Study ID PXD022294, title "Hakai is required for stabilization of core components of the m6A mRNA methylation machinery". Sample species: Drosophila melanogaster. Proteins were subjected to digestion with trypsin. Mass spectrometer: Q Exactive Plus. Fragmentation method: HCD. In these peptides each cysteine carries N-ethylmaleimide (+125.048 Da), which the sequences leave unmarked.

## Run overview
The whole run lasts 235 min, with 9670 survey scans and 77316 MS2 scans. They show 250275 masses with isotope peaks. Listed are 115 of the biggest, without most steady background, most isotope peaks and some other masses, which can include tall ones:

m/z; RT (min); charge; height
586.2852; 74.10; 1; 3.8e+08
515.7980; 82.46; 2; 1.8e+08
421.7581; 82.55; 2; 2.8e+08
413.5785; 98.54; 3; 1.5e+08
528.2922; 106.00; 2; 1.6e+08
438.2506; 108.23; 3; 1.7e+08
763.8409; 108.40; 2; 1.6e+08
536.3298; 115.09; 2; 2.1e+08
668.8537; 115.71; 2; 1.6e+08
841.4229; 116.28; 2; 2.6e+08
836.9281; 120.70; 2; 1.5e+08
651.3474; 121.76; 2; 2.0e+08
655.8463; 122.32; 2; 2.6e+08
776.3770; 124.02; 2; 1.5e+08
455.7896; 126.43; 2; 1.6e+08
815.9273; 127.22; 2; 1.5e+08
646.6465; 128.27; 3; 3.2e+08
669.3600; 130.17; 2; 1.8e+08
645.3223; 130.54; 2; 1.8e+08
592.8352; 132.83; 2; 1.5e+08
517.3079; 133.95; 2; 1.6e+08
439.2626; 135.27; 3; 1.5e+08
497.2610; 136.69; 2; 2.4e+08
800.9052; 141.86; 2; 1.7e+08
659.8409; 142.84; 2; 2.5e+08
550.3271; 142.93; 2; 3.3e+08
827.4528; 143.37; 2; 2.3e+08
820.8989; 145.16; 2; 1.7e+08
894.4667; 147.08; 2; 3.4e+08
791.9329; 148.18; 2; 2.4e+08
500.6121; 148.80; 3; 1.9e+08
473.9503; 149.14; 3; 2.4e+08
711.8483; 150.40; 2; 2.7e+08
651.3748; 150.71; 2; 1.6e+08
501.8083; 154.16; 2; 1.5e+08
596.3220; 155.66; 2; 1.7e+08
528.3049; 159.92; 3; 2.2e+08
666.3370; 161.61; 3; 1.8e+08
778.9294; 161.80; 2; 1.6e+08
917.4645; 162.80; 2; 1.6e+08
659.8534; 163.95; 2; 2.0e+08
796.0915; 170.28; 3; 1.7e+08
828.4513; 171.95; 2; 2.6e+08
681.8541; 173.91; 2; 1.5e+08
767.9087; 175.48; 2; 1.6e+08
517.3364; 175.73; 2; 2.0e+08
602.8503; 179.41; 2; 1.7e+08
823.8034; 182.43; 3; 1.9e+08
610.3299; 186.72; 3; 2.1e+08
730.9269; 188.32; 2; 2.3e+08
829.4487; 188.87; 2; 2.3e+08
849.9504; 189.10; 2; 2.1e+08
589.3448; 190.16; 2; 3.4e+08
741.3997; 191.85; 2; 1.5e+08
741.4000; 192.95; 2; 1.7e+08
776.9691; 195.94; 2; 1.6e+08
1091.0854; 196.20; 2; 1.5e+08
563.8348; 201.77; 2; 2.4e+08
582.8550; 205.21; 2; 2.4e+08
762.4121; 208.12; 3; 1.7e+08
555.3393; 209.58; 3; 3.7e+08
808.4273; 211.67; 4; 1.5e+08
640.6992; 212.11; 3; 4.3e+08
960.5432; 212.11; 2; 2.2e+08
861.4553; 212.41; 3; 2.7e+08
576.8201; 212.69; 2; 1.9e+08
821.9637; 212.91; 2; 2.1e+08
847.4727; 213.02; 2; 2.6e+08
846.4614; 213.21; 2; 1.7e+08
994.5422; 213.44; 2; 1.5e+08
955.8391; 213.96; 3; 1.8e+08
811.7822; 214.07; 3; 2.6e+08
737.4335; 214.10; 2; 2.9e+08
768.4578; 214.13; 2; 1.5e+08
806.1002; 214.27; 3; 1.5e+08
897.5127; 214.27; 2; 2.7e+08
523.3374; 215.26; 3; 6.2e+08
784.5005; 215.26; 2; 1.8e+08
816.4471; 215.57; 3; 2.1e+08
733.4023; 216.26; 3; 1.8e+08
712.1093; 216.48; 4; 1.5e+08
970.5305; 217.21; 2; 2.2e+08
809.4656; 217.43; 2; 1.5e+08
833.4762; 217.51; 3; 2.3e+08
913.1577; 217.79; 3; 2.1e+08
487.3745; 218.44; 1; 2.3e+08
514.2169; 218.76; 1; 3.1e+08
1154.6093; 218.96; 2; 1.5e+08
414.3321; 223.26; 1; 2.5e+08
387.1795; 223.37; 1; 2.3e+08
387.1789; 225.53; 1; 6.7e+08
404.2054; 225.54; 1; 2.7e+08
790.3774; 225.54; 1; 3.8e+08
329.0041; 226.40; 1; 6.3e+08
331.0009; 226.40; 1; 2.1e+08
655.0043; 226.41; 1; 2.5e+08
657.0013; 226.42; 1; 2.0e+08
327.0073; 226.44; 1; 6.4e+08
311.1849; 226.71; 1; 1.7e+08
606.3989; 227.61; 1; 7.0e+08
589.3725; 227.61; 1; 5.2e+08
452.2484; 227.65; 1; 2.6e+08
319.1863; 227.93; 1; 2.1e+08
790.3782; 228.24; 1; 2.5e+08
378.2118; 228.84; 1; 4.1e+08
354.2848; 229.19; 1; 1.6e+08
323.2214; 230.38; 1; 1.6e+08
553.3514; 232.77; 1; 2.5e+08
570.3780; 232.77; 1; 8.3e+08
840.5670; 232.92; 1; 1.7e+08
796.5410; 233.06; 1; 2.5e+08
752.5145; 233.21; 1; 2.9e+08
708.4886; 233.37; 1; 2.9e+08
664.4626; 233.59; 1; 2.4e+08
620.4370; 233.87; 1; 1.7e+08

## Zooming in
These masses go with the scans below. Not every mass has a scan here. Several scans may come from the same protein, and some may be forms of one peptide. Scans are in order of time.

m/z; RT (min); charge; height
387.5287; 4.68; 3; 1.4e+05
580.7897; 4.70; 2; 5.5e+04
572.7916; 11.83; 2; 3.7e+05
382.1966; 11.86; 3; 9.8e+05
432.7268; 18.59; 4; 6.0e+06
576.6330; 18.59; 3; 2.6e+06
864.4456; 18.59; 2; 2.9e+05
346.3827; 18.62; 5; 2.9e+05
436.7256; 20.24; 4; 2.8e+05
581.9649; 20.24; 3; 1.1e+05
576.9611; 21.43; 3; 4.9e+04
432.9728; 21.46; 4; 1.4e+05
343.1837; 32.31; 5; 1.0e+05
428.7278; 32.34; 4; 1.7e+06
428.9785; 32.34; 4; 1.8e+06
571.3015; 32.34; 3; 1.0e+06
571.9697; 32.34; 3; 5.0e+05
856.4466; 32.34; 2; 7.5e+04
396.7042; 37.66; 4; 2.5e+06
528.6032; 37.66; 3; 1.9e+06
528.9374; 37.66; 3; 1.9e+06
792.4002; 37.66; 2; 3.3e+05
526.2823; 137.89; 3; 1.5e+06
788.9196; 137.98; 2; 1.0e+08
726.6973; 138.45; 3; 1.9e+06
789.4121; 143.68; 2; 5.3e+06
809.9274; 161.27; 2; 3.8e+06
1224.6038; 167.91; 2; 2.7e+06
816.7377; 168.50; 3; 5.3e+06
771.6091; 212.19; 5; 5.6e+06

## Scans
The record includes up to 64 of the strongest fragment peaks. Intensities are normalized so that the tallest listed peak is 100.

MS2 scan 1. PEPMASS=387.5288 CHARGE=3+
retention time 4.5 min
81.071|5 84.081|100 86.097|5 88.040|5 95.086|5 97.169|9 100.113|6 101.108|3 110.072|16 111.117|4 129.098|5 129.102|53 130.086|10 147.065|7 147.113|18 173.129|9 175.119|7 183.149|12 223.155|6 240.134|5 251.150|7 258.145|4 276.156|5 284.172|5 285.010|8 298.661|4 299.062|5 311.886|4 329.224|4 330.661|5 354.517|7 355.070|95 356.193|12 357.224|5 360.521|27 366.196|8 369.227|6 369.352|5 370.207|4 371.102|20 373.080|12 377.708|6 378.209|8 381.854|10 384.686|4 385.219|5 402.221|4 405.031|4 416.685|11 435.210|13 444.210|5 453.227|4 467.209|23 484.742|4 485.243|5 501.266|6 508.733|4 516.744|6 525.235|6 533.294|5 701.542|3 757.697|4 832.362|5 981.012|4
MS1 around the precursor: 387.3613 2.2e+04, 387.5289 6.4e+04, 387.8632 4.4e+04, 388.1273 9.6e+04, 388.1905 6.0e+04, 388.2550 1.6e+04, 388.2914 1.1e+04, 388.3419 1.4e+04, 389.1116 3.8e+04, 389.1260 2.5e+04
Proposed sequence: KVTGDM(+15.99)QTHK
Reliability: 0.99
Competing matches: nothing close
From: Adenylyl cyclase-associated protein (capt, Q9VPX6)
Matched peaks:
K-NH3 immonium: 84.081
D immonium: 88.040
a1: 101.108
H immonium: 110.072
y1-H2O: 129.102
y1-NH3: 130.086
y1: 147.113
y2: 284.172
y5-CH4SO 2+: 298.661
y5 2+: 330.661
parent-CH4SO 3+: 366.196
parent-NH3 3+: 381.854
y7-CH4SO 2+: 384.686
y3: 385.219
y7 2+: 416.685
y8-CH4SO 2+: 435.210
y8 2+: 467.209
y9-CH4SO 2+: 484.742
y9-CH4SO 2+ 13C: 485.243
b5: 501.266
y9 2+: 516.744
y7: 832.362

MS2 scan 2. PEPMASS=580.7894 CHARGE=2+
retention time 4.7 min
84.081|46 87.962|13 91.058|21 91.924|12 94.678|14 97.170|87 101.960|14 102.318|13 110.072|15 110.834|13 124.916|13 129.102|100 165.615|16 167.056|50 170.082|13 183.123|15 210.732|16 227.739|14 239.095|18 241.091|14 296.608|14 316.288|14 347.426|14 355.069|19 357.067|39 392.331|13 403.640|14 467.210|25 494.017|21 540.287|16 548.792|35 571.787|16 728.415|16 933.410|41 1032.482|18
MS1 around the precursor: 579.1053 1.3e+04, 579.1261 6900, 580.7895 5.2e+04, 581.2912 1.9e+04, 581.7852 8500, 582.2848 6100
Proposed sequence: KVTGDM(+15.99)QTHK
Reliability: 0.60
Competing matches: nothing close
From: Adenylyl cyclase-associated protein (capt, Q9VPX6), if the peptide is right
Matched peaks:
K-NH3 immonium: 84.081
H immonium: 110.072
y1-H2O: 129.102
y8 2+: 467.210
parent-CH4SO 2+: 548.792
parent-H2O 2+: 571.787
y8: 933.410
y9: 1032.482

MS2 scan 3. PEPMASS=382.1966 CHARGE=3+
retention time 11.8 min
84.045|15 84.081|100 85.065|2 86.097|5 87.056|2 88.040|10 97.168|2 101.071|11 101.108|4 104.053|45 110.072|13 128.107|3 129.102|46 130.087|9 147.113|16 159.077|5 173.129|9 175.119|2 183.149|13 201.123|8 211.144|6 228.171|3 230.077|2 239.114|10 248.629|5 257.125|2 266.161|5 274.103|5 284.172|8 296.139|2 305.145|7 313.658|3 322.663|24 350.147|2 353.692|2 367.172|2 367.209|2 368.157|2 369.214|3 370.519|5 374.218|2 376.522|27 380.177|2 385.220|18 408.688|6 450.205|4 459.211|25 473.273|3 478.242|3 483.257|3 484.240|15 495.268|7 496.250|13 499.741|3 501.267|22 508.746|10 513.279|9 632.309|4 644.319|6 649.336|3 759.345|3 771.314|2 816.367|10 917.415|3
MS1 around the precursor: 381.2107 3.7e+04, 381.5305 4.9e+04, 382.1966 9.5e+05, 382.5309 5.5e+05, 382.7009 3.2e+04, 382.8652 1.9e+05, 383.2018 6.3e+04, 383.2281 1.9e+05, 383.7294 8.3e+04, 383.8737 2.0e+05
Against scan 1, this peptide measures about 16.00 Da lighter. Shared peaks include that scan's b5, y1, y2 and y3. Moved by the same mass, divided by the ion's charge: that scan's y5 2+ to 322.663, y7 to 816.367, y7 2+ to 408.688, y8 2+ to 459.211, y9 2+ to 508.746.
Proposed sequence: KVTGDMQTHK
Reliability: 0.99
Competing matches: nothing close
From: Adenylyl cyclase-associated protein (capt, Q9VPX6)
Matched peaks:
Q-NH3 immonium: 84.045
K-NH3 immonium: 84.081
D immonium: 88.040
Q immonium: 101.071
a1: 101.108
M immonium: 104.053
H immonium: 110.072
y1-H2O: 129.102
y1-NH3: 130.087
y1: 147.113
internal TG: 159.077
internal VT-CO: 173.129
internal VT: 201.123
b2-NH3: 211.144
b2: 228.171
internal TH: 239.114
y4-NH3 2+: 248.629
y2-H2O: 266.161
internal TGD: 274.103
y2: 284.172
y5-H2O 2+: 313.658
y5 2+: 322.663
internal QTH: 367.172
y3-H2O: 367.209
b4-NH3: 369.214
parent-NH3 3+: 376.522
y6 2+: 380.177
y3: 385.220
y7 2+: 408.688
y8-H2O 2+: 450.205
y8 2+: 459.211
a5: 473.273
b5-H2O: 483.257
b5-NH3: 484.240
y4-H2O: 495.268
y4-NH3: 496.250
b9 2+: 499.741
b5: 501.267
y9 2+: 508.746
y4: 513.279
b6: 632.309
y5: 644.319
y6: 759.345
y7: 816.367
y8: 917.415

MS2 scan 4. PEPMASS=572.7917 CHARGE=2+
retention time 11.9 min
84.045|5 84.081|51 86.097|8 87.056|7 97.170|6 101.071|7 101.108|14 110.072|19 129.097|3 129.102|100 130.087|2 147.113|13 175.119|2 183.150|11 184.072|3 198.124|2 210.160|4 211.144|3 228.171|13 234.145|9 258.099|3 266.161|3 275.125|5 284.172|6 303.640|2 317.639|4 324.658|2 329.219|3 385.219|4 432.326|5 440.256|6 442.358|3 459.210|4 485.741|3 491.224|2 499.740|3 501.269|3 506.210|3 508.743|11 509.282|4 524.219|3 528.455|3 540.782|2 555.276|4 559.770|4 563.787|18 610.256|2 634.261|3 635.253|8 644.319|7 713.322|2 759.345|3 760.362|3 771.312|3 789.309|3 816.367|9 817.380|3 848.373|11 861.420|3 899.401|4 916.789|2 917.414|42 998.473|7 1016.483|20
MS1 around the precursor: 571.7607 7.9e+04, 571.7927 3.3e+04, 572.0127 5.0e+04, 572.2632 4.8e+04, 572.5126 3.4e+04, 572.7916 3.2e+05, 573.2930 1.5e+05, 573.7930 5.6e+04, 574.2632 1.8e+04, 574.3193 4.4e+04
The same neutral mass as scan 3, at another charge and at about the same time. Recurring here: scan 3's y2, y3, y5, y6, y7, y8, y8 2+ and y9 2+.
Proposed sequence: KVTGDMQTHK
Reliability: 0.99
Competing matches: nothing close
From: Adenylyl cyclase-associated protein (capt, Q9VPX6)
Matched peaks:
Q-NH3 immonium: 84.045
K-NH3 immonium: 84.081
Q immonium: 101.071
a1: 101.108
H immonium: 110.072
y1-H2O: 129.102
y1-NH3: 130.087
y1: 147.113
b2-H2O: 210.160
b2-NH3: 211.144
b2: 228.171
y2-H2O: 266.161
y2: 284.172
b3: 329.219
y3: 385.219
y8 2+: 459.210
b9-NH3 2+: 491.224
b9 2+: 499.740
b5: 501.269
y9 2+: 508.743
parent-H2O 2+: 563.787
y5: 644.319
y6: 759.345
b7: 760.362
y7: 816.367
b8: 861.420
y8-H2O: 899.401
y8: 917.414
b9: 998.473
y9: 1016.483

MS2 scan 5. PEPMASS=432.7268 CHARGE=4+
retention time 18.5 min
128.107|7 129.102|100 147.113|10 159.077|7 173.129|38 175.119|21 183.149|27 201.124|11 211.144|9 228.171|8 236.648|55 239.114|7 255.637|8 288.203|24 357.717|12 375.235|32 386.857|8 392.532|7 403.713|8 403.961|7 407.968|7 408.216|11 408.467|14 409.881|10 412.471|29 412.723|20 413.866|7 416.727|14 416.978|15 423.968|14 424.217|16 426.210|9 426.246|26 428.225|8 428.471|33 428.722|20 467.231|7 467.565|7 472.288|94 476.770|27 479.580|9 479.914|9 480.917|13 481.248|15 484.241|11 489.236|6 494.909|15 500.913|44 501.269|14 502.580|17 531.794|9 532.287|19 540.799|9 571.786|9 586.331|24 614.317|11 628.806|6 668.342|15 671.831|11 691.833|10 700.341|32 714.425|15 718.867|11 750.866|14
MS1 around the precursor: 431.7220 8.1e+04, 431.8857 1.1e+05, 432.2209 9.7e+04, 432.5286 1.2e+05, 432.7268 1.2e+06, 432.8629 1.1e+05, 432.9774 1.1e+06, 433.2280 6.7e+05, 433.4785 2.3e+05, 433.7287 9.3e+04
Relative to scan 1, the neutral mass is about 567.31 Da heavier. The peaks in common include that scan's b5. Moved by the same mass, divided by the ion's charge: scan 1's y1 to 714.425 (y6 here), y5 2+ to 614.317 (y10 2+ here), y7 2+ to 700.341 (y12 2+ here), y8 2+ to 750.866 (y13 2+ here).
Proposed sequence: KVTGDM(+15.99)QTHKNPSLR
Reliability: 0.99
Competing matches: nothing close
From: Adenylyl cyclase-associated protein (capt, Q9VPX6)
Matched peaks:
internal TG: 159.077
internal VT-CO: 173.129
y1: 175.119
internal VT: 201.124
b2-NH3: 211.144
b2: 228.171
y4 2+: 236.648
internal TH: 239.114
y2: 288.203
y6 2+: 357.717
y3: 375.235
y10 3+: 409.881
parent-CH4SO 4+: 416.727
parent-CH4SO 4+ 13C: 416.978
y7 2+: 426.246
parent-H2O 4+: 428.225
parent-NH3 4+: 428.471
parent-NH3 4+ 13C: 428.722
y12 3+: 467.231
y12 3+ 13C: 467.565
y4: 472.288
y8 2+: 476.770
b5-NH3: 484.241
y13 3+: 500.913
b5: 501.269
y9-H2O 2+: 531.794
y9-NH3 2+: 532.287
y9 2+: 540.799
b10 2+: 571.786
y5: 586.331
y10 2+: 614.317
b11 2+: 628.806
y12-CH4SO 2+: 668.342
y11 2+: 671.831
y12-NH3 2+: 691.833
y12 2+: 700.341
y6: 714.425
y13-CH4SO 2+: 718.867
y13 2+: 750.866

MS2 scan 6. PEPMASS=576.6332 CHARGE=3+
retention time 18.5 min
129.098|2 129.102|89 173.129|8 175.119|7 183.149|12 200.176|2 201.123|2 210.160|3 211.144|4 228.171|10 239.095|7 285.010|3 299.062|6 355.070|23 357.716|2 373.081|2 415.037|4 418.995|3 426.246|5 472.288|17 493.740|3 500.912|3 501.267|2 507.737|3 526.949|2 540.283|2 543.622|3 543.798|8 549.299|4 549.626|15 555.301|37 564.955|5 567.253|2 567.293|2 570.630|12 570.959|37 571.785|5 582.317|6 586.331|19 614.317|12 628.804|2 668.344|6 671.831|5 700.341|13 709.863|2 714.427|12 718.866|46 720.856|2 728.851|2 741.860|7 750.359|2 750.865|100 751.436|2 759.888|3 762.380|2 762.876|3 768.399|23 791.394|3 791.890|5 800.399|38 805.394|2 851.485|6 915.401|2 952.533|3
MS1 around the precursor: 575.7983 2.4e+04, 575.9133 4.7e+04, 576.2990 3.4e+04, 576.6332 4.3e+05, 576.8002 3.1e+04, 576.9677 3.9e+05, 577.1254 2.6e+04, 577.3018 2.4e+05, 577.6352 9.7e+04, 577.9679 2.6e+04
The same neutral mass as scan 5, in a different charge state and at about the same time. Shared peaks include that scan's y6, y6 2+, y7 2+, y10 2+, y11 2+, y12 2+, y13 2+ and y13 3+.
Proposed sequence: KVTGDM(+15.99)QTHKNPSLR
Reliability: 0.99
Competing matches: nothing close
From: Adenylyl cyclase-associated protein (capt, Q9VPX6)
Matched peaks:
internal VT-CO: 173.129
y1: 175.119
a2: 200.176
internal VT: 201.123
b2-H2O: 210.160
b2-NH3: 211.144
b2: 228.171
y6 2+: 357.716
y7 2+: 426.246
y4: 472.288
y13 3+: 500.912
b5: 501.267
b9 2+: 507.737
parent-CH4SO 3+: 555.301
parent-H2O 3+: 570.630
parent-NH3 3+: 570.959
b10 2+: 571.785
y10-CH4SO 2+: 582.317
y5: 586.331
y10 2+: 614.317
b11 2+: 628.804
y12-CH4SO 2+: 668.344
y11 2+: 671.831
y12 2+: 700.341
y6: 714.427
y13-CH4SO 2+: 718.866
y13-H2O 2+: 741.860
y13 2+: 750.865
y14-CH4SO 2+: 768.399
y14-H2O 2+: 791.394
y14-NH3 2+: 791.890
y14 2+: 800.399
y7: 851.485
y8: 952.533

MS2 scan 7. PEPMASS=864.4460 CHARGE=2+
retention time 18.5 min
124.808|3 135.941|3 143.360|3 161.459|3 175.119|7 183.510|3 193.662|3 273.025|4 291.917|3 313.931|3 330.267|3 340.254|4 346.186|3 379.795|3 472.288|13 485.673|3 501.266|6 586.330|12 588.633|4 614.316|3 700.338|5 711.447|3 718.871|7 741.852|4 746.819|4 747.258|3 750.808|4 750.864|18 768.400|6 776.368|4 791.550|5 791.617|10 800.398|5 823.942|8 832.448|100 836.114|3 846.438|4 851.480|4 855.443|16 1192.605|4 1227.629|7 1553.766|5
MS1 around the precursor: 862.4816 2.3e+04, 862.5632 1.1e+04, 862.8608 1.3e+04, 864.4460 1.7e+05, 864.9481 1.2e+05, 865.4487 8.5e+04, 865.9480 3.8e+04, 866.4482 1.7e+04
Same neutral mass as scan 6, in a different charge state and at about the same time. The peaks in common include that scan's y1, y4, y5, y7, y10 2+, y12 2+, y13 2+ and y14 2+.
Proposed sequence: KVTGDM(+15.99)QTHKNPSLR
Reliability: 0.99
Competing matches: nothing close
From: Adenylyl cyclase-associated protein (capt, Q9VPX6)
Matched peaks:
y1: 175.119
y4: 472.288
b5: 501.266
y5: 586.330
y10 2+: 614.316
y12 2+: 700.338
y13-H2O 2+: 741.852
y13 2+: 750.864
y14-CH4SO 2+: 768.400
y14 2+: 800.398
parent-CH4SO 2+: 832.448
y7: 851.480
parent-H2O 2+: 855.443
b11-CH4SO: 1192.605
y10: 1227.629
b14: 1553.766

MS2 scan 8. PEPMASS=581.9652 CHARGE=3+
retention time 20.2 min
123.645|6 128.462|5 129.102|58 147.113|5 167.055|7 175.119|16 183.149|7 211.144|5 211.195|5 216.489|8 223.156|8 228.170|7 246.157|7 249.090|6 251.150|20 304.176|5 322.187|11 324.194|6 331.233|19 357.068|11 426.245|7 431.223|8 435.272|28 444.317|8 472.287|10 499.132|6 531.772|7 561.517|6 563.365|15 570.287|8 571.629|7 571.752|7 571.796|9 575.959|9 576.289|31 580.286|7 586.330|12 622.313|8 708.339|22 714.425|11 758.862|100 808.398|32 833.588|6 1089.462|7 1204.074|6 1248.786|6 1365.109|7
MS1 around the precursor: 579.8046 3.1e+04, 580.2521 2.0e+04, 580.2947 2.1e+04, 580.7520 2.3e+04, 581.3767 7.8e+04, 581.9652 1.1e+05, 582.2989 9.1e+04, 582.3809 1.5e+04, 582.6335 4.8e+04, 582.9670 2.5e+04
Against scan 5, this peptide measures about 16.00 Da heavier. Shared peaks include that scan's b2, y1, y4, y5, y6 and y7 2+. Shifted by that mass, divided by the ion's charge: that scan's y10 2+ to 622.313, y12 2+ to 708.339, y13 2+ to 758.862.
Proposed sequence: KVTGDM(+31.99)QTHKNPSLR
Reliability: 0.85
Competing matches: nothing close
From: Adenylyl cyclase-associated protein (capt, Q9VPX6)
Matched peaks:
y1: 175.119
b2-NH3: 211.144
b2: 228.170
y7 2+: 426.245
y4: 472.287
parent-H2O 3+: 575.959
parent-NH3 3+: 576.289
y5: 586.330
y10 2+: 622.313
y12 2+: 708.339
y6: 714.425
y13 2+: 758.862
y14 2+: 808.398

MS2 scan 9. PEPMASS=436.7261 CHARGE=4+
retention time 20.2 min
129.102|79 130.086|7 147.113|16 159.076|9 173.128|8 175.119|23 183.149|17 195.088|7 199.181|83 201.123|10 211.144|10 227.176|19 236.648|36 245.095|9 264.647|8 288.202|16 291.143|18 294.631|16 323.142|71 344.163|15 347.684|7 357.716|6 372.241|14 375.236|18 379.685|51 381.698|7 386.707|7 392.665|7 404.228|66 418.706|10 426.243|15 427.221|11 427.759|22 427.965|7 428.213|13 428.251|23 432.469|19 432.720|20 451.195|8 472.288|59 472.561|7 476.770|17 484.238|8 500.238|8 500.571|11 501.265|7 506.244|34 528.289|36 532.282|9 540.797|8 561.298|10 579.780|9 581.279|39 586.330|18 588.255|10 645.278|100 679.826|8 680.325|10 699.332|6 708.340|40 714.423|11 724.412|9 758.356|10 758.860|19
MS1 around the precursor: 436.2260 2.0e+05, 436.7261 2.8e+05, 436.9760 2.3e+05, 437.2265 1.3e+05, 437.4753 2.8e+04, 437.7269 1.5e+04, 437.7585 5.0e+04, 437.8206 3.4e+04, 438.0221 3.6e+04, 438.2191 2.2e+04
The same neutral mass as scan 8, in a different charge state and at about the same time. Shared peaks include that scan's y1, y4, y5, y6, y7 2+, y12 2+ and y13 2+.
Proposed sequence: KVTGDM(+31.99)QTHKNPSLR
Reliability: 0.90
Competing matches: nothing close
From: Adenylyl cyclase-associated protein (capt, Q9VPX6)
Matched peaks:
y1: 175.119
b2-NH3: 211.144
y4 2+: 236.648
y2: 288.202
b9 3+: 344.163
y6 2+: 357.716
y3: 375.236
y7 2+: 426.243
parent-NH3 4+: 432.469
parent-NH3 4+ 13C: 432.720
y4: 472.288
y12 3+: 472.561
y8 2+: 476.770
b5-NH3: 484.238
b5: 501.265
y13 3+: 506.244
y9-NH3 2+: 532.282
y9 2+: 540.797
b10 2+: 579.780
y5: 586.330
y11 2+: 679.826
y11 2+ 13C: 680.325
y12-H2O 2+: 699.332
y12 2+: 708.340
y6: 714.423
y13 2+: 758.860

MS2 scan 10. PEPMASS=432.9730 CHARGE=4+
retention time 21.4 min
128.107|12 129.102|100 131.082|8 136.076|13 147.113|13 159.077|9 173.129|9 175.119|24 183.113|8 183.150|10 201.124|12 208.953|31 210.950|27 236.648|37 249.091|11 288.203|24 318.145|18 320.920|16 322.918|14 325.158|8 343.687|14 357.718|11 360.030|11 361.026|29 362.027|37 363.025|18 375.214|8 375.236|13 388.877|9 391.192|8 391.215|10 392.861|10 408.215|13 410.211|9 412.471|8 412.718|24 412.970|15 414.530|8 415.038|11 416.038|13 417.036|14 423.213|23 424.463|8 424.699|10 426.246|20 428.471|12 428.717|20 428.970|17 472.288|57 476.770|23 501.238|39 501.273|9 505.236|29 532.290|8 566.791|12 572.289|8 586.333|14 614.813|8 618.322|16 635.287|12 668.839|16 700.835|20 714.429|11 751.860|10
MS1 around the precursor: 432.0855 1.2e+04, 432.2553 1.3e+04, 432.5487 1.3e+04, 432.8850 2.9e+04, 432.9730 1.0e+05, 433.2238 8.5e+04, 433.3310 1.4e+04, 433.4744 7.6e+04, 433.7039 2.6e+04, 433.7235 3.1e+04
Compared with scan 5, this peptide measures about 0.98 Da heavier. The peaks in common include that scan's y3, y4, y4 2+, y5, y6, y6 2+, y7 2+ and y8 2+. Moved by the same mass, divided by the ion's charge: that scan's y10 2+ to 614.813, y10 3+ to 410.211, y12 2+ to 700.835, y13 3+ to 501.238.
Proposed sequence: KVTGDM(+15.99)Q(+0.98)THKNPSLR
Reliability: 0.99
Competing matches: nothing close
From: Adenylyl cyclase-associated protein (capt, Q9VPX6)
Matched peaks:
y1: 175.119
y4 2+: 236.648
y2: 288.203
y6 2+: 357.718
y3: 375.236
y10 3+: 410.211
y7 2+: 426.246
parent-H2O 4+: 428.471
parent-NH3 4+: 428.717
parent-NH3 4+ 13C: 428.970
y4: 472.288
y8 2+: 476.770
y13 3+: 501.238
b5: 501.273
y9-H2O 2+: 532.290
y5: 586.333
y10 2+: 614.813
y12-CH4SO 2+: 668.839
y12 2+: 700.835
y6: 714.429

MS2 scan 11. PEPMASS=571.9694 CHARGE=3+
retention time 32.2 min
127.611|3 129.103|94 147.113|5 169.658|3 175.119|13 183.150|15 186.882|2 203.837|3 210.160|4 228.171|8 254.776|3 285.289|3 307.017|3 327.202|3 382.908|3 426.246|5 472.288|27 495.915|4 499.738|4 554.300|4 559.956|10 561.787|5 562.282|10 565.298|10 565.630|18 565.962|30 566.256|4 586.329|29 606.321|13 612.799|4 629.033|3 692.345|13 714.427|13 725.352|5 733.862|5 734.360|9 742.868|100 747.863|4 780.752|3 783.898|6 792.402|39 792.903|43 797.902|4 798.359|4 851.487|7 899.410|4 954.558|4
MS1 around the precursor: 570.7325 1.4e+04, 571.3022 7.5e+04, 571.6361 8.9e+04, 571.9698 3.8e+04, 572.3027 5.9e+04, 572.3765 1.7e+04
Proposed sequence: KVTGDMQTHKNPSLR picked at isotope +2
Reliability: 0.99
Competing matches: nothing close
From: Adenylyl cyclase-associated protein (capt, Q9VPX6)
Matched peaks:
y1: 175.119
b2-H2O: 210.160
b2: 228.171
y7 2+: 426.246
y4: 472.288
b9 2+: 499.738
parent-H2O 3+: 565.298
parent-NH3 3+: 565.630
parent-NH3 3+ 13C: 565.962
y5: 586.329
y10 2+: 606.321
y12 2+: 692.345
y6: 714.427
y13-H2O 2+: 733.862
y13-NH3 2+: 734.360
y13 2+: 742.868
y14 2+: 792.402
y14 2+ 13C: 792.903
y7: 851.487

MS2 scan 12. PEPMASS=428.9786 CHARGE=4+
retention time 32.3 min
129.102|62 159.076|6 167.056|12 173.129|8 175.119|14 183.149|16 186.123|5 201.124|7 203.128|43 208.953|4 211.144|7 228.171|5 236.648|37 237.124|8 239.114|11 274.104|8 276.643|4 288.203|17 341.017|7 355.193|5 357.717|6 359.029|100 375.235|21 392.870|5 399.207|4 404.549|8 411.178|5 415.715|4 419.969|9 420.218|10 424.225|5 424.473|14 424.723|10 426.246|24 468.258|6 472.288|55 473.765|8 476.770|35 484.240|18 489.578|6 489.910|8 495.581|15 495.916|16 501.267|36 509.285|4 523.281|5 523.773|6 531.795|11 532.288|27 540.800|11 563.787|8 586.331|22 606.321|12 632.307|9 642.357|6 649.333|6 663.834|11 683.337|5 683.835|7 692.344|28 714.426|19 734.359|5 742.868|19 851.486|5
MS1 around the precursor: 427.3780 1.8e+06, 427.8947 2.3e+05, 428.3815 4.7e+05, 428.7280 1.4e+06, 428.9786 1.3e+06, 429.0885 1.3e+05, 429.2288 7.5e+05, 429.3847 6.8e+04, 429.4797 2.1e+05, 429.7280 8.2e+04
Proposed sequence: KVTGDMQTHKNPSLR picked at isotope +1
Reliability: 0.99
Competing matches: nothing close
From: Adenylyl cyclase-associated protein (capt, Q9VPX6)
Matched peaks:
internal TG: 159.076
internal VT-CO: 173.129
y1: 175.119
internal VT: 201.124
b2-NH3: 211.144
b2: 228.171
y4 2+: 236.648
internal TH: 239.114
internal TGD: 274.104
y2: 288.203
y6 2+: 357.717
y3: 375.235
y10 3+: 404.549
parent-H2O 4+: 424.225
parent-NH3 4+: 424.473
parent-NH3 4+ 13C: 424.723
y7 2+: 426.246
y8-NH3 2+: 468.258
y4: 472.288
y8 2+: 476.770
b5-NH3: 484.240
y13 3+: 495.581
y13 3+ 13C: 495.916
b5: 501.267
y9-H2O 2+: 531.795
y9-NH3 2+: 532.288
y9 2+: 540.800
b10 2+: 563.787
y5: 586.331
y10 2+: 606.321
b6: 632.307
y11 2+: 663.834
y12-H2O 2+: 683.337
y12-NH3 2+: 683.835
y12 2+: 692.344
y6: 714.426
y13-NH3 2+: 734.359
y13 2+: 742.868
y7: 851.486

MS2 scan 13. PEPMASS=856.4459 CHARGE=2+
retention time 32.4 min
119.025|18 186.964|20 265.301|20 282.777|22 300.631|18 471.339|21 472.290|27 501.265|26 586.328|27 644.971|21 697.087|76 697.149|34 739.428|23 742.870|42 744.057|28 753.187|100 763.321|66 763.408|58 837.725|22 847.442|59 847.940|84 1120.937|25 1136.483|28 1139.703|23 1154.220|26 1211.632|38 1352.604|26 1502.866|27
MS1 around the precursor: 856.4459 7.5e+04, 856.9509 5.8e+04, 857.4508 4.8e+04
Compared with scan 7, this peptide measures about 16.00 Da lighter. Shared peaks include scan 7's b5, y4 and y5. Shifted by that mass, divided by the ion's charge: scan 7's y10 to 1211.632, y13 2+ to 742.870.
Proposed sequence: KVTGDMQTHKNPSLR
Reliability: 0.90
Competing matches: nothing close
From: Adenylyl cyclase-associated protein (capt, Q9VPX6)
Matched peaks:
y4: 472.290
b5: 501.265
y5: 586.328
y13 2+: 742.870
parent-H2O 2+: 847.442
parent-NH3 2+: 847.940
y10: 1211.632

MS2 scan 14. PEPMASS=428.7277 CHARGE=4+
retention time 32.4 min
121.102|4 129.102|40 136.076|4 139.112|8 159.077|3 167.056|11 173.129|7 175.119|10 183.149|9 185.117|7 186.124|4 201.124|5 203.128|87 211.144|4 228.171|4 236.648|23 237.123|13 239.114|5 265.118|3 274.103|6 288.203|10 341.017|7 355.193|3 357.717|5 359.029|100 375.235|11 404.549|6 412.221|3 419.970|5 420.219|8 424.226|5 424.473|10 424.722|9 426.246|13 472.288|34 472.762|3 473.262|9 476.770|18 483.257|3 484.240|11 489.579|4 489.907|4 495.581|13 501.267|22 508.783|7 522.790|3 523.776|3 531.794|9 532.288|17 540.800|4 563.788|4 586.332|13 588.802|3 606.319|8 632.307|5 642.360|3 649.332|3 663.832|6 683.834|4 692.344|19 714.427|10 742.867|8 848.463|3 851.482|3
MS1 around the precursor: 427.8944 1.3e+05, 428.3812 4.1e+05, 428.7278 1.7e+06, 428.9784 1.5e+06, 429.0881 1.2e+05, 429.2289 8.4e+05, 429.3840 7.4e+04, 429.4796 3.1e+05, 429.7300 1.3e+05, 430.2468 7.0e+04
Same neutral mass as scan 13, at another charge and at about the same time. The peaks in common include that scan's b5, y4, y5 and y13 2+.
Proposed sequence: KVTGDMQTHKNPSLR
Reliability: 0.99
Competing matches: nothing close
From: Adenylyl cyclase-associated protein (capt, Q9VPX6)
Matched peaks:
internal TG: 159.077
internal VT-CO: 173.129
y1: 175.119
internal VT: 201.124
b2-NH3: 211.144
b2: 228.171
y4 2+: 236.648
internal TH: 239.114
internal TGD: 274.103
y2: 288.203
y6 2+: 357.717
y3: 375.235
y10 3+: 404.549
internal NPSL: 412.221
parent-H2O 4+: 424.226
parent-NH3 4+: 424.473
parent-NH3 4+ 13C: 424.722
y7 2+: 426.246
y4: 472.288
y8 2+: 476.770
b5-H2O: 483.257
b5-NH3: 484.240
y13 3+: 495.581
b5: 501.267
y9-H2O 2+: 531.794
y9-NH3 2+: 532.288
y9 2+: 540.800
b10 2+: 563.788
y5: 586.332
y10 2+: 606.319
b6: 632.307
y11 2+: 663.832
y12-NH3 2+: 683.834
y12 2+: 692.344
y6: 714.427
y13 2+: 742.867
y7: 851.482

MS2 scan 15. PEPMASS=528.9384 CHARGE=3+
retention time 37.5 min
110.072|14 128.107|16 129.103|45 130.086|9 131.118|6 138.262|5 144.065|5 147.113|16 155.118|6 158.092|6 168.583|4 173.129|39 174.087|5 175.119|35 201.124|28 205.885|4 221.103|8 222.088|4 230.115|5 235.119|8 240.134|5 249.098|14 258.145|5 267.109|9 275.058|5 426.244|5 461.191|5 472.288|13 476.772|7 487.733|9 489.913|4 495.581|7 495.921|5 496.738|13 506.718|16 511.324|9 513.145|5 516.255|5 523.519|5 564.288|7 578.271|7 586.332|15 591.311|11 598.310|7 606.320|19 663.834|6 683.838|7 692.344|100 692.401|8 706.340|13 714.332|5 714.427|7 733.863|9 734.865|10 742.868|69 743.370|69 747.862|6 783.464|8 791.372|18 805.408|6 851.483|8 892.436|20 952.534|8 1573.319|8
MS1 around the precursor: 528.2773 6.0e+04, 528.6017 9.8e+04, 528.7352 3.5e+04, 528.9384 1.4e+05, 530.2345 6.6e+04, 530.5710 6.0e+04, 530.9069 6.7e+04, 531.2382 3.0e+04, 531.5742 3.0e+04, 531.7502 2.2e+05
Proposed sequence: VTGDMQTHKNPSLR picked at isotope +1
Reliability: 0.99
Competing matches: nothing close
From: Adenylyl cyclase-associated protein (capt, Q9VPX6)
Matched peaks:
H immonium: 110.072
y1-NH3: 158.092
a2: 173.129
y1: 175.119
b2: 201.124
internal QT: 230.115
b3-H2O: 240.134
b3: 258.145
y7 2+: 426.244
y4: 472.288
y8 2+: 476.772
y13 3+: 495.581
y5: 586.332
y10 2+: 606.320
y11 2+: 663.834
y12 2+: 692.344
y6: 714.427
y13-H2O 2+: 733.863
y13 2+: 742.868
y13 2+ 13C: 743.370
y7: 851.483
y8: 952.534

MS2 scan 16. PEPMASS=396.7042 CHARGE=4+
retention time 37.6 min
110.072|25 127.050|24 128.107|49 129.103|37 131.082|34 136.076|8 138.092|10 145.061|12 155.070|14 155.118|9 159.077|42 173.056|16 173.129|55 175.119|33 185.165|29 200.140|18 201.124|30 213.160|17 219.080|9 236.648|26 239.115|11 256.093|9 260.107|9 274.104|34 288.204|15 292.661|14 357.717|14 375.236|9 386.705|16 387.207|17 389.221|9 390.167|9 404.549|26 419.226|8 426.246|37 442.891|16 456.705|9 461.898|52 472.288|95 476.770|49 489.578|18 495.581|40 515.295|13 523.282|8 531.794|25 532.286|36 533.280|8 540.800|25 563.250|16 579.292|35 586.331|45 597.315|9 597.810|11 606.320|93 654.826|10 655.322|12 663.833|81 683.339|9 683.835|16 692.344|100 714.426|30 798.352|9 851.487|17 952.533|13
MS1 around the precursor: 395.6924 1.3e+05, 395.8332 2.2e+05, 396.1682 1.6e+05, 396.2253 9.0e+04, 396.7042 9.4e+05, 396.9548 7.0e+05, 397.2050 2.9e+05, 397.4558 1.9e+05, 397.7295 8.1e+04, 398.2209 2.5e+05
Relative to scan 14, this peptide measures about 128.09 Da lighter. Shared peaks include scan 14's y7 2+, y8 2+, y9 2+, y10 2+, y10 3+, y11 2+, y12 2+ and y13 3+.
Proposed sequence: VTGDMQTHKNPSLR
Reliability: 0.99
Competing matches: nothing close
From: Adenylyl cyclase-associated protein (capt, Q9VPX6)
Matched peaks:
H immonium: 110.072
internal TG-CO: 131.082
internal GD-CO: 145.061
internal TG: 159.077
internal GD: 173.056
a2: 173.129
y1: 175.119
b2: 201.124
y4 2+: 236.648
internal TH: 239.115
internal TGD-H2O: 256.093
internal MQ: 260.107
internal TGD: 274.104
y2: 288.204
y6 2+: 357.717
y3: 375.236
y10 3+: 404.549
y7 2+: 426.246
y11 3+: 442.891
y12 3+: 461.898
y4: 472.288
y8 2+: 476.770
y13 3+: 495.581
y9-H2O 2+: 531.794
y9-NH3 2+: 532.286
y9 2+: 540.800
y5: 586.331
y10-H2O 2+: 597.315
y10-NH3 2+: 597.810
y10 2+: 606.320
y11-H2O 2+: 654.826
y11-NH3 2+: 655.322
y11 2+: 663.833
y12-H2O 2+: 683.339
y12-NH3 2+: 683.835
y12 2+: 692.344
y6: 714.426
y7: 851.487
y8: 952.533

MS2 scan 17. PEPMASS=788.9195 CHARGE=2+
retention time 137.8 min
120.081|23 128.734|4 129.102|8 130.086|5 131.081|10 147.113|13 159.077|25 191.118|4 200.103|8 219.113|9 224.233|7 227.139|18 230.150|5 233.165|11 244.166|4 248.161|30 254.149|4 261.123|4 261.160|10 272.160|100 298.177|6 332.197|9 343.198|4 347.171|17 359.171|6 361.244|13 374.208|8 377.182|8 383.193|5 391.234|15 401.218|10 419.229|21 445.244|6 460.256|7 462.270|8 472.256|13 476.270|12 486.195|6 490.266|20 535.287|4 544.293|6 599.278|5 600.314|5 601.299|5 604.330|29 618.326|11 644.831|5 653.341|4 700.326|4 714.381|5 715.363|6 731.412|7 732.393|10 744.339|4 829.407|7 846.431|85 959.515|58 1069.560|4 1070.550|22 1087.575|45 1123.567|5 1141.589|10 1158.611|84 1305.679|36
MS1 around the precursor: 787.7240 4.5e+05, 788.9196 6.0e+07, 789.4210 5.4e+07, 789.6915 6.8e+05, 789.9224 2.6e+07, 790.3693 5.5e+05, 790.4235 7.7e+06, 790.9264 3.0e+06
Proposed sequence: SALFAQINQGADITK
Reliability: 0.99
Competing matches: nothing close
From: Adenylyl cyclase-associated protein (capt, Q9VPX6)
Matched peaks:
F immonium: 120.081
y1-H2O: 129.102
y1-NH3: 130.086
a2: 131.081
y1: 147.113
b2: 159.077
internal FA-CO: 191.118
internal AQ: 200.103
internal FA: 219.113
y2-H2O: 230.150
internal LF-CO: 233.165
a3: 244.166
y2: 248.161
b3-H2O: 254.149
internal LF: 261.160
b3: 272.160
internal ALF: 332.197
internal FAQ: 347.171
y3: 361.244
a4: 391.234
b4-H2O: 401.218
b4: 419.229
internal LFAQ: 460.256
a5: 462.270
b5-H2O: 472.256
y4: 476.270
b5: 490.266
y10-H2O 2+: 535.287
y10 2+: 544.293
b6-H2O: 600.314
b6-NH3: 601.299
y6: 604.330
b6: 618.326
y12-NH3 2+: 644.831
y12 2+: 653.341
b7-NH3: 714.381
y7-NH3: 715.363
b7: 731.412
y7: 732.393
y8-NH3: 829.407
y8: 846.431
y9: 959.515
y10-H2O: 1069.560
y10-NH3: 1070.550
y10: 1087.575
y11-NH3: 1141.589
y11: 1158.611
y12: 1305.679

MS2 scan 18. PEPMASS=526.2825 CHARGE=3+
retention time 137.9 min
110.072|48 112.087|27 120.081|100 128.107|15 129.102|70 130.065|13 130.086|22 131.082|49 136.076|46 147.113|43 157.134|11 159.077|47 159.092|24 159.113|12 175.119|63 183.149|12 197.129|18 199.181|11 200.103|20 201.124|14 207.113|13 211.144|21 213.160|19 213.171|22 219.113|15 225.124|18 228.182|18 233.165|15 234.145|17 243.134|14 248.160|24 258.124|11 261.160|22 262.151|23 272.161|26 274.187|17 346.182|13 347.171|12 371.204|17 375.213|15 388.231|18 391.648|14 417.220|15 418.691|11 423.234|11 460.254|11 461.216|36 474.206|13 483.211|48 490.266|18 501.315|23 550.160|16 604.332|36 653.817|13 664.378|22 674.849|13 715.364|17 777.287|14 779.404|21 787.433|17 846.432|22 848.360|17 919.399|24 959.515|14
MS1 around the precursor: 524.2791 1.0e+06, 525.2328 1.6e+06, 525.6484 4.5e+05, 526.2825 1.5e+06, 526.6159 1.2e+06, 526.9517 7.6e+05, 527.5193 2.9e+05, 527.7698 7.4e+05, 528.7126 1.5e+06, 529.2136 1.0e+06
The same neutral mass as scan 17, at another charge and at about the same time. The peaks in common include scan 17's b2, b3, b5, y1, y2, y6, y8 and y9.
Proposed sequence: SALFAQINQGADITK
Reliability: 0.99
Competing matches: nothing close
From: Adenylyl cyclase-associated protein (capt, Q9VPX6)
Matched peaks:
F immonium: 120.081
y1-H2O: 129.102
y1-NH3: 130.086
a2: 131.082
y1: 147.113
b2: 159.077
y2: 248.160
b3: 272.161
internal FAQ: 347.171
internal LFAQ: 460.254
b5: 490.266
y6: 604.332
y7-NH3: 715.364
y8: 846.432
y9: 959.515

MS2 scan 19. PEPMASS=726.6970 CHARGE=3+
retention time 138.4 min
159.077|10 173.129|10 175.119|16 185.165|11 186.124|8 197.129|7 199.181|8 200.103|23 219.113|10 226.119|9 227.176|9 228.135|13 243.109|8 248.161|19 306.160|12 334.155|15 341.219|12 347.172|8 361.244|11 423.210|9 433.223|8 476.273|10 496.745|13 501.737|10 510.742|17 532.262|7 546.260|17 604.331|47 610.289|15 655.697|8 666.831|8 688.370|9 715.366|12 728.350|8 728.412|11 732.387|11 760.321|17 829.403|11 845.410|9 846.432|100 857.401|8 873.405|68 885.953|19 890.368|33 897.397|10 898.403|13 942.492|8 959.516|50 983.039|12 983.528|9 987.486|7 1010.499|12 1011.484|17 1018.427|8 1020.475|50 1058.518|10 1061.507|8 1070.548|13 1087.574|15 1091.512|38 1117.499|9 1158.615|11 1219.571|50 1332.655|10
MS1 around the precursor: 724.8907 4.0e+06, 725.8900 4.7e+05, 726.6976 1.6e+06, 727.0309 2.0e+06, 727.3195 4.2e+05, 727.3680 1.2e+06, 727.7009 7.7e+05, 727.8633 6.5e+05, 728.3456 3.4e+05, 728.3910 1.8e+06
Relative to scan 18, the neutral mass is about 601.24 Da heavier. Recurring here: scan 18's b2, y2, y6, y8 and y9. Moved by the same mass: that scan's b3 to 873.405 (b9 here), b5 to 1091.512 (b11 here).
Proposed sequence: SAGDDRSALFAQINQGADITK
Reliability: 0.99
Competing matches: nothing close
From: Adenylyl cyclase-associated protein (capt, Q9VPX6)
Matched peaks:
b2: 159.077
internal AQ: 200.103
internal FA: 219.113
internal IN: 228.135
internal NQ: 243.109
y2: 248.161
internal FAQ: 347.172
y3: 361.244
y4: 476.273
b10-H2O 2+: 501.737
b10 2+: 510.742
b11 2+: 546.260
y6: 604.331
b12 2+: 610.289
b13 2+: 666.831
y7-NH3: 715.366
y7: 732.387
b8: 760.321
y8-NH3: 829.403
a9: 845.410
y8: 846.432
b9: 873.405
y9-NH3: 942.492
y9: 959.516
b10: 1020.475
y10-NH3: 1070.548
y10: 1087.574
b11: 1091.512
y11: 1158.615
b12: 1219.571
b13: 1332.655

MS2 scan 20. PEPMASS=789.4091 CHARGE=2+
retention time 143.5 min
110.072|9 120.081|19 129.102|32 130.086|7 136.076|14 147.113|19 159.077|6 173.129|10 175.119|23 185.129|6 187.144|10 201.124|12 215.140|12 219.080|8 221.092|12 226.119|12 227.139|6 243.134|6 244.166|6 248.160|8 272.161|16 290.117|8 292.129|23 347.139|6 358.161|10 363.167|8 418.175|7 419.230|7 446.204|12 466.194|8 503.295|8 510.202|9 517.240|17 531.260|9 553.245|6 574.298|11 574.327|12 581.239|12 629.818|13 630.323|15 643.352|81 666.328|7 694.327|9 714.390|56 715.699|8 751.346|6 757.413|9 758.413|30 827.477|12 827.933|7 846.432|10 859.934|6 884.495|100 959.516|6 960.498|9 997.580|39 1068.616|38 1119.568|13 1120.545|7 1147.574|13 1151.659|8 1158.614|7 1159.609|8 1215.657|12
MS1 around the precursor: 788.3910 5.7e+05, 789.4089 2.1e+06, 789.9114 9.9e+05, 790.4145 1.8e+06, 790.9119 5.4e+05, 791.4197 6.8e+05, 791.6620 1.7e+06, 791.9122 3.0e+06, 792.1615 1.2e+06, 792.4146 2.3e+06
Against scan 18, the neutral mass is about 0.98 Da heavier. The peaks in common include scan 18's b2, b3, y1, y2 and y9.
Proposed sequence: SALFAQ(+0.98)INQGADITK
Reliability: 0.75
Competing matches: SALFAQINQGADITK picked at isotope +1, 0.10; SALFAQIN(+0.98)QGADITK, 0.05
From: Adenylyl cyclase-associated protein (capt, Q9VPX6)
Matched peaks (top candidate):
F immonium: 120.081
y1-H2O: 129.102
y1-NH3: 130.086
y1: 147.113
b2: 159.077
a3: 244.166
y2: 248.160
b3: 272.161
b4: 419.230
b7-H2O: 714.390
b8: 846.432
y9: 959.516

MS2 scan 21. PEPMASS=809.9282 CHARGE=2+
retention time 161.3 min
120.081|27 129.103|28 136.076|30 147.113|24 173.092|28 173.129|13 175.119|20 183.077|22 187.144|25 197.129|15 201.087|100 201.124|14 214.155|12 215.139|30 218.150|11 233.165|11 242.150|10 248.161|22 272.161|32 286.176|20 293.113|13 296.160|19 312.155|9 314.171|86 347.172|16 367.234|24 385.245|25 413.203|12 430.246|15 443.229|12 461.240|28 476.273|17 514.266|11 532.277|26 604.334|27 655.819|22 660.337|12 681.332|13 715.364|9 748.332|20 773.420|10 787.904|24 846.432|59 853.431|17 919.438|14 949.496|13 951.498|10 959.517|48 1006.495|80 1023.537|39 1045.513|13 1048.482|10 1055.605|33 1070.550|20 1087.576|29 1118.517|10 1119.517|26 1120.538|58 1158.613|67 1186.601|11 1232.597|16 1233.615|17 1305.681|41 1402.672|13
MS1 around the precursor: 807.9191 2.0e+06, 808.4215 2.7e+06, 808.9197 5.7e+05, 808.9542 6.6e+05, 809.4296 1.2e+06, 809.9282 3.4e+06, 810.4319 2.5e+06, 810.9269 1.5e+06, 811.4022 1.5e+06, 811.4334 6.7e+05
Relative to scan 18, the neutral mass is about 42.02 Da heavier. Recurring here: that scan's y1, y2, y6, y8 and y9. Shifted by that mass: scan 18's b2 to 201.087, b3 to 314.171, b5 to 532.277.
Proposed sequence: (+42.01)-SALFAQINQGADITK
Reliability: 0.65
Competing matches: nothing close
From: Adenylyl cyclase-associated protein (capt, Q9VPX6), if the peptide is right
Matched peaks:
F immonium: 120.081
y1-H2O: 129.103
y1: 147.113
a2: 173.092
b2-H2O: 183.077
internal IT-CO: 187.144
internal IT-H2O: 197.129
b2: 201.087
internal QI-CO: 214.155
internal IT: 215.139
internal QI: 242.150
y2: 248.161
a3: 286.176
b3-H2O: 296.160
b3: 314.171
internal FAQ: 347.172
b4-H2O: 443.229
b4: 461.240
y4: 476.273
b5-H2O: 514.266
b5: 532.277
y6: 604.334
b6: 660.337
y7-NH3: 715.364
b7: 773.420
y8: 846.432
y9: 959.517
y10-NH3: 1070.550
y10: 1087.576
y11: 1158.613
y12: 1305.681

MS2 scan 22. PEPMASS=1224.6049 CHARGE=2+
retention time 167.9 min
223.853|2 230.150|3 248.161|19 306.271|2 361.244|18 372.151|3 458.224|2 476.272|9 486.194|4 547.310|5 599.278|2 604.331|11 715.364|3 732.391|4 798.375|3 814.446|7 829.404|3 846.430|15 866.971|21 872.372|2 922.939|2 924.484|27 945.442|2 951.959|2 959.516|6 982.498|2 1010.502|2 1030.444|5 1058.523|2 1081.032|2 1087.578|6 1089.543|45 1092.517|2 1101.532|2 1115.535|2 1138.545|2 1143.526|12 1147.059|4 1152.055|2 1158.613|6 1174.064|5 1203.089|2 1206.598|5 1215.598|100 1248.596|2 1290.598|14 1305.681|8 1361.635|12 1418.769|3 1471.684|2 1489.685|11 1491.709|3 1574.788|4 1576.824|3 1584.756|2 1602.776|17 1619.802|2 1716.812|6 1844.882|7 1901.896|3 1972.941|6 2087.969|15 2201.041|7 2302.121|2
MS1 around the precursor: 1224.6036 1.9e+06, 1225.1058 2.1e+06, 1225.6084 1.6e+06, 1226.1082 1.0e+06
Against scan 19, the neutral mass is about 270.13 Da heavier. Shared peaks include scan 19's y3, y4, y6, y7, y8, y9, y10 and y11. Shifted by that mass: that scan's b8 to 1030.444 (b10 here), b9 to 1143.526 (b11 here), b10 to 1290.598 (b12 here), b11 to 1361.635 (b13 here), b12 to 1489.685 (b14 here).
Proposed sequence: (+42.01)-LDSAGDDRSALFAQINQGADITK
Reliability: 0.80
Competing matches: nothing close
From: Adenylyl cyclase-associated protein (capt, Q9VPX6), if the peptide is right
Matched peaks:
y2-H2O: 230.150
y2: 248.161
y3: 361.244
internal QGAD: 372.151
y4: 476.272
y5: 547.310
y6: 604.331
y7-NH3: 715.364
y7: 732.391
y8-NH3: 829.404
y8: 846.430
y16 2+: 866.971
b8: 872.372
b17 2+: 922.939
y17 2+: 924.484
y9: 959.516
y19 2+: 1010.502
b10: 1030.444
y21-NH3 2+: 1081.032
y10: 1087.578
y21 2+: 1089.543
b21-NH3 2+: 1092.517
a11: 1115.535
y22-NH3 2+: 1138.545
b11: 1143.526
y22 2+: 1147.059
y11: 1158.613
parent-H2O 2+: 1215.598
b12: 1290.598
y12: 1305.681
b13: 1361.635
y13: 1418.769
b14-H2O: 1471.684
b14: 1489.685
a15: 1574.788
y15: 1576.824
b15-H2O: 1584.756
b15: 1602.776
b16: 1716.812
b17: 1844.882
b18: 1901.896
b19: 1972.941
b20: 2087.969
b21: 2201.041
b22: 2302.121

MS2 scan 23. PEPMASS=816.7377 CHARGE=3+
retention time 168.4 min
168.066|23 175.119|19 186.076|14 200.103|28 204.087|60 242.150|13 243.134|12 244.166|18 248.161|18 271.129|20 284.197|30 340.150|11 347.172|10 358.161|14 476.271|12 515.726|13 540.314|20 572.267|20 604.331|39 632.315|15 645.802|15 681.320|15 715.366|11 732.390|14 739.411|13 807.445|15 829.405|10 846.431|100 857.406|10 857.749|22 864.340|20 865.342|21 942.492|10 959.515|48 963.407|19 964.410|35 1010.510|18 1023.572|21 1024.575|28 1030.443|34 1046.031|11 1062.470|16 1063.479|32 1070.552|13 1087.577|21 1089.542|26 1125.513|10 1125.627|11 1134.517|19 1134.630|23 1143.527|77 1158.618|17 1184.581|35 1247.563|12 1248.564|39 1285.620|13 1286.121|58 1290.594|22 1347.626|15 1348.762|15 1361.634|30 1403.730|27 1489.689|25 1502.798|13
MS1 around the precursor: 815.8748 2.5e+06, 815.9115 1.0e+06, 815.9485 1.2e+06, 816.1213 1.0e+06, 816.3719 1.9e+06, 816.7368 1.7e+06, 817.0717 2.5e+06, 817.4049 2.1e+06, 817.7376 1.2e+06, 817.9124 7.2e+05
Proposed sequence: (+42.01)-LDSAGDDRSALFAQINQGADITK
Reliability: 0.45
Competing matches: nothing close
From: Adenylyl cyclase-associated protein (capt, Q9VPX6), if the peptide is right
Matched peaks:
internal AQ: 200.103
internal QI: 242.150
a2: 243.134
y2: 248.161
b2: 271.129
b3-H2O: 340.150
internal FAQ: 347.172
b3: 358.161
y4: 476.271
b10 2+: 515.726
b11 2+: 572.267
y6: 604.331
b12 2+: 645.802
b13 2+: 681.320
y7-NH3: 715.366
y7: 732.390
y8-NH3: 829.405
y8: 846.431
y9-NH3: 942.492
y9: 959.515
y19 2+: 1010.510
b10: 1030.443
y20 2+: 1046.031
y10-NH3: 1070.552
y10: 1087.577
y21 2+: 1089.542
b11-H2O: 1125.513
b11: 1143.527
y11: 1158.618
b12: 1290.594
b13: 1361.634
b14: 1489.689

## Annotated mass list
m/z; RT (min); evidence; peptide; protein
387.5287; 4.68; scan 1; KVTGDM(+15.99)QTHK; capt
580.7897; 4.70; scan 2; KVTGDM(+15.99)QTHK (uncertain); capt, if the peptide is right
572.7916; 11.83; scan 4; KVTGDMQTHK; capt
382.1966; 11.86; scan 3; KVTGDMQTHK; capt
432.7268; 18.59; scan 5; KVTGDM(+15.99)QTHKNPSLR; capt
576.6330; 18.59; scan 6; KVTGDM(+15.99)QTHKNPSLR; capt
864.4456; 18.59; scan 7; KVTGDM(+15.99)QTHKNPSLR; capt
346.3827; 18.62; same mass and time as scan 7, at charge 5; KVTGDM(+15.99)QTHKNPSLR; capt
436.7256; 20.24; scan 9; KVTGDM(+31.99)QTHKNPSLR; capt
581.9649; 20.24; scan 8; KVTGDM(+31.99)QTHKNPSLR; capt
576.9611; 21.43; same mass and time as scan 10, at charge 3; KVTGDM(+15.99)Q(+0.98)THKNPSLR; capt
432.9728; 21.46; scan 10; KVTGDM(+15.99)Q(+0.98)THKNPSLR; capt
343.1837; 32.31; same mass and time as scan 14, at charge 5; KVTGDMQTHKNPSLR; capt
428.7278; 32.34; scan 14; KVTGDMQTHKNPSLR; capt
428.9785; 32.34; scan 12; KVTGDMQTHKNPSLR picked at isotope +1; capt
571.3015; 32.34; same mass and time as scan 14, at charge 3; KVTGDMQTHKNPSLR; capt
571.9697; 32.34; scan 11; KVTGDMQTHKNPSLR picked at isotope +2; capt
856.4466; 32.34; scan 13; KVTGDMQTHKNPSLR; capt
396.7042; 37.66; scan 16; VTGDMQTHKNPSLR; capt
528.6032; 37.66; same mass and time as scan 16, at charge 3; VTGDMQTHKNPSLR; capt
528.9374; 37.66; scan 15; VTGDMQTHKNPSLR picked at isotope +1; capt
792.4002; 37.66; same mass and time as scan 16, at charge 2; VTGDMQTHKNPSLR; capt
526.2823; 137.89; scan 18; SALFAQINQGADITK; capt
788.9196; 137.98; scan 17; SALFAQINQGADITK; capt
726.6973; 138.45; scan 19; SAGDDRSALFAQINQGADITK; capt
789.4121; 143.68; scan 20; SALFAQ(+0.98)INQGADITK (modification uncertain); capt
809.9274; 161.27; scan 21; (+42.01)-SALFAQINQGADITK (uncertain); capt, if the peptide is right
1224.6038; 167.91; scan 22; (+42.01)-LDSAGDDRSALFAQINQGADITK (uncertain); capt, if the peptide is right
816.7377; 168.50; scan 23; (+42.01)-LDSAGDDRSALFAQINQGADITK (only a guess); capt, if the peptide is right
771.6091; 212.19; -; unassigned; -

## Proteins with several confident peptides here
- Scans 1, 3, 4, 5, 6, 7, 8, 9, 10, 11, 12, 13, 14, 15, 16, 17, 18, 19 and 20: 5 peptides of Adenylyl cyclase-associated protein (capt, Q9VPX6). These scans cover residues 561-581 and 585-599 of its 783 residues. Scans 2, 21, 22 and 23 may belong here too.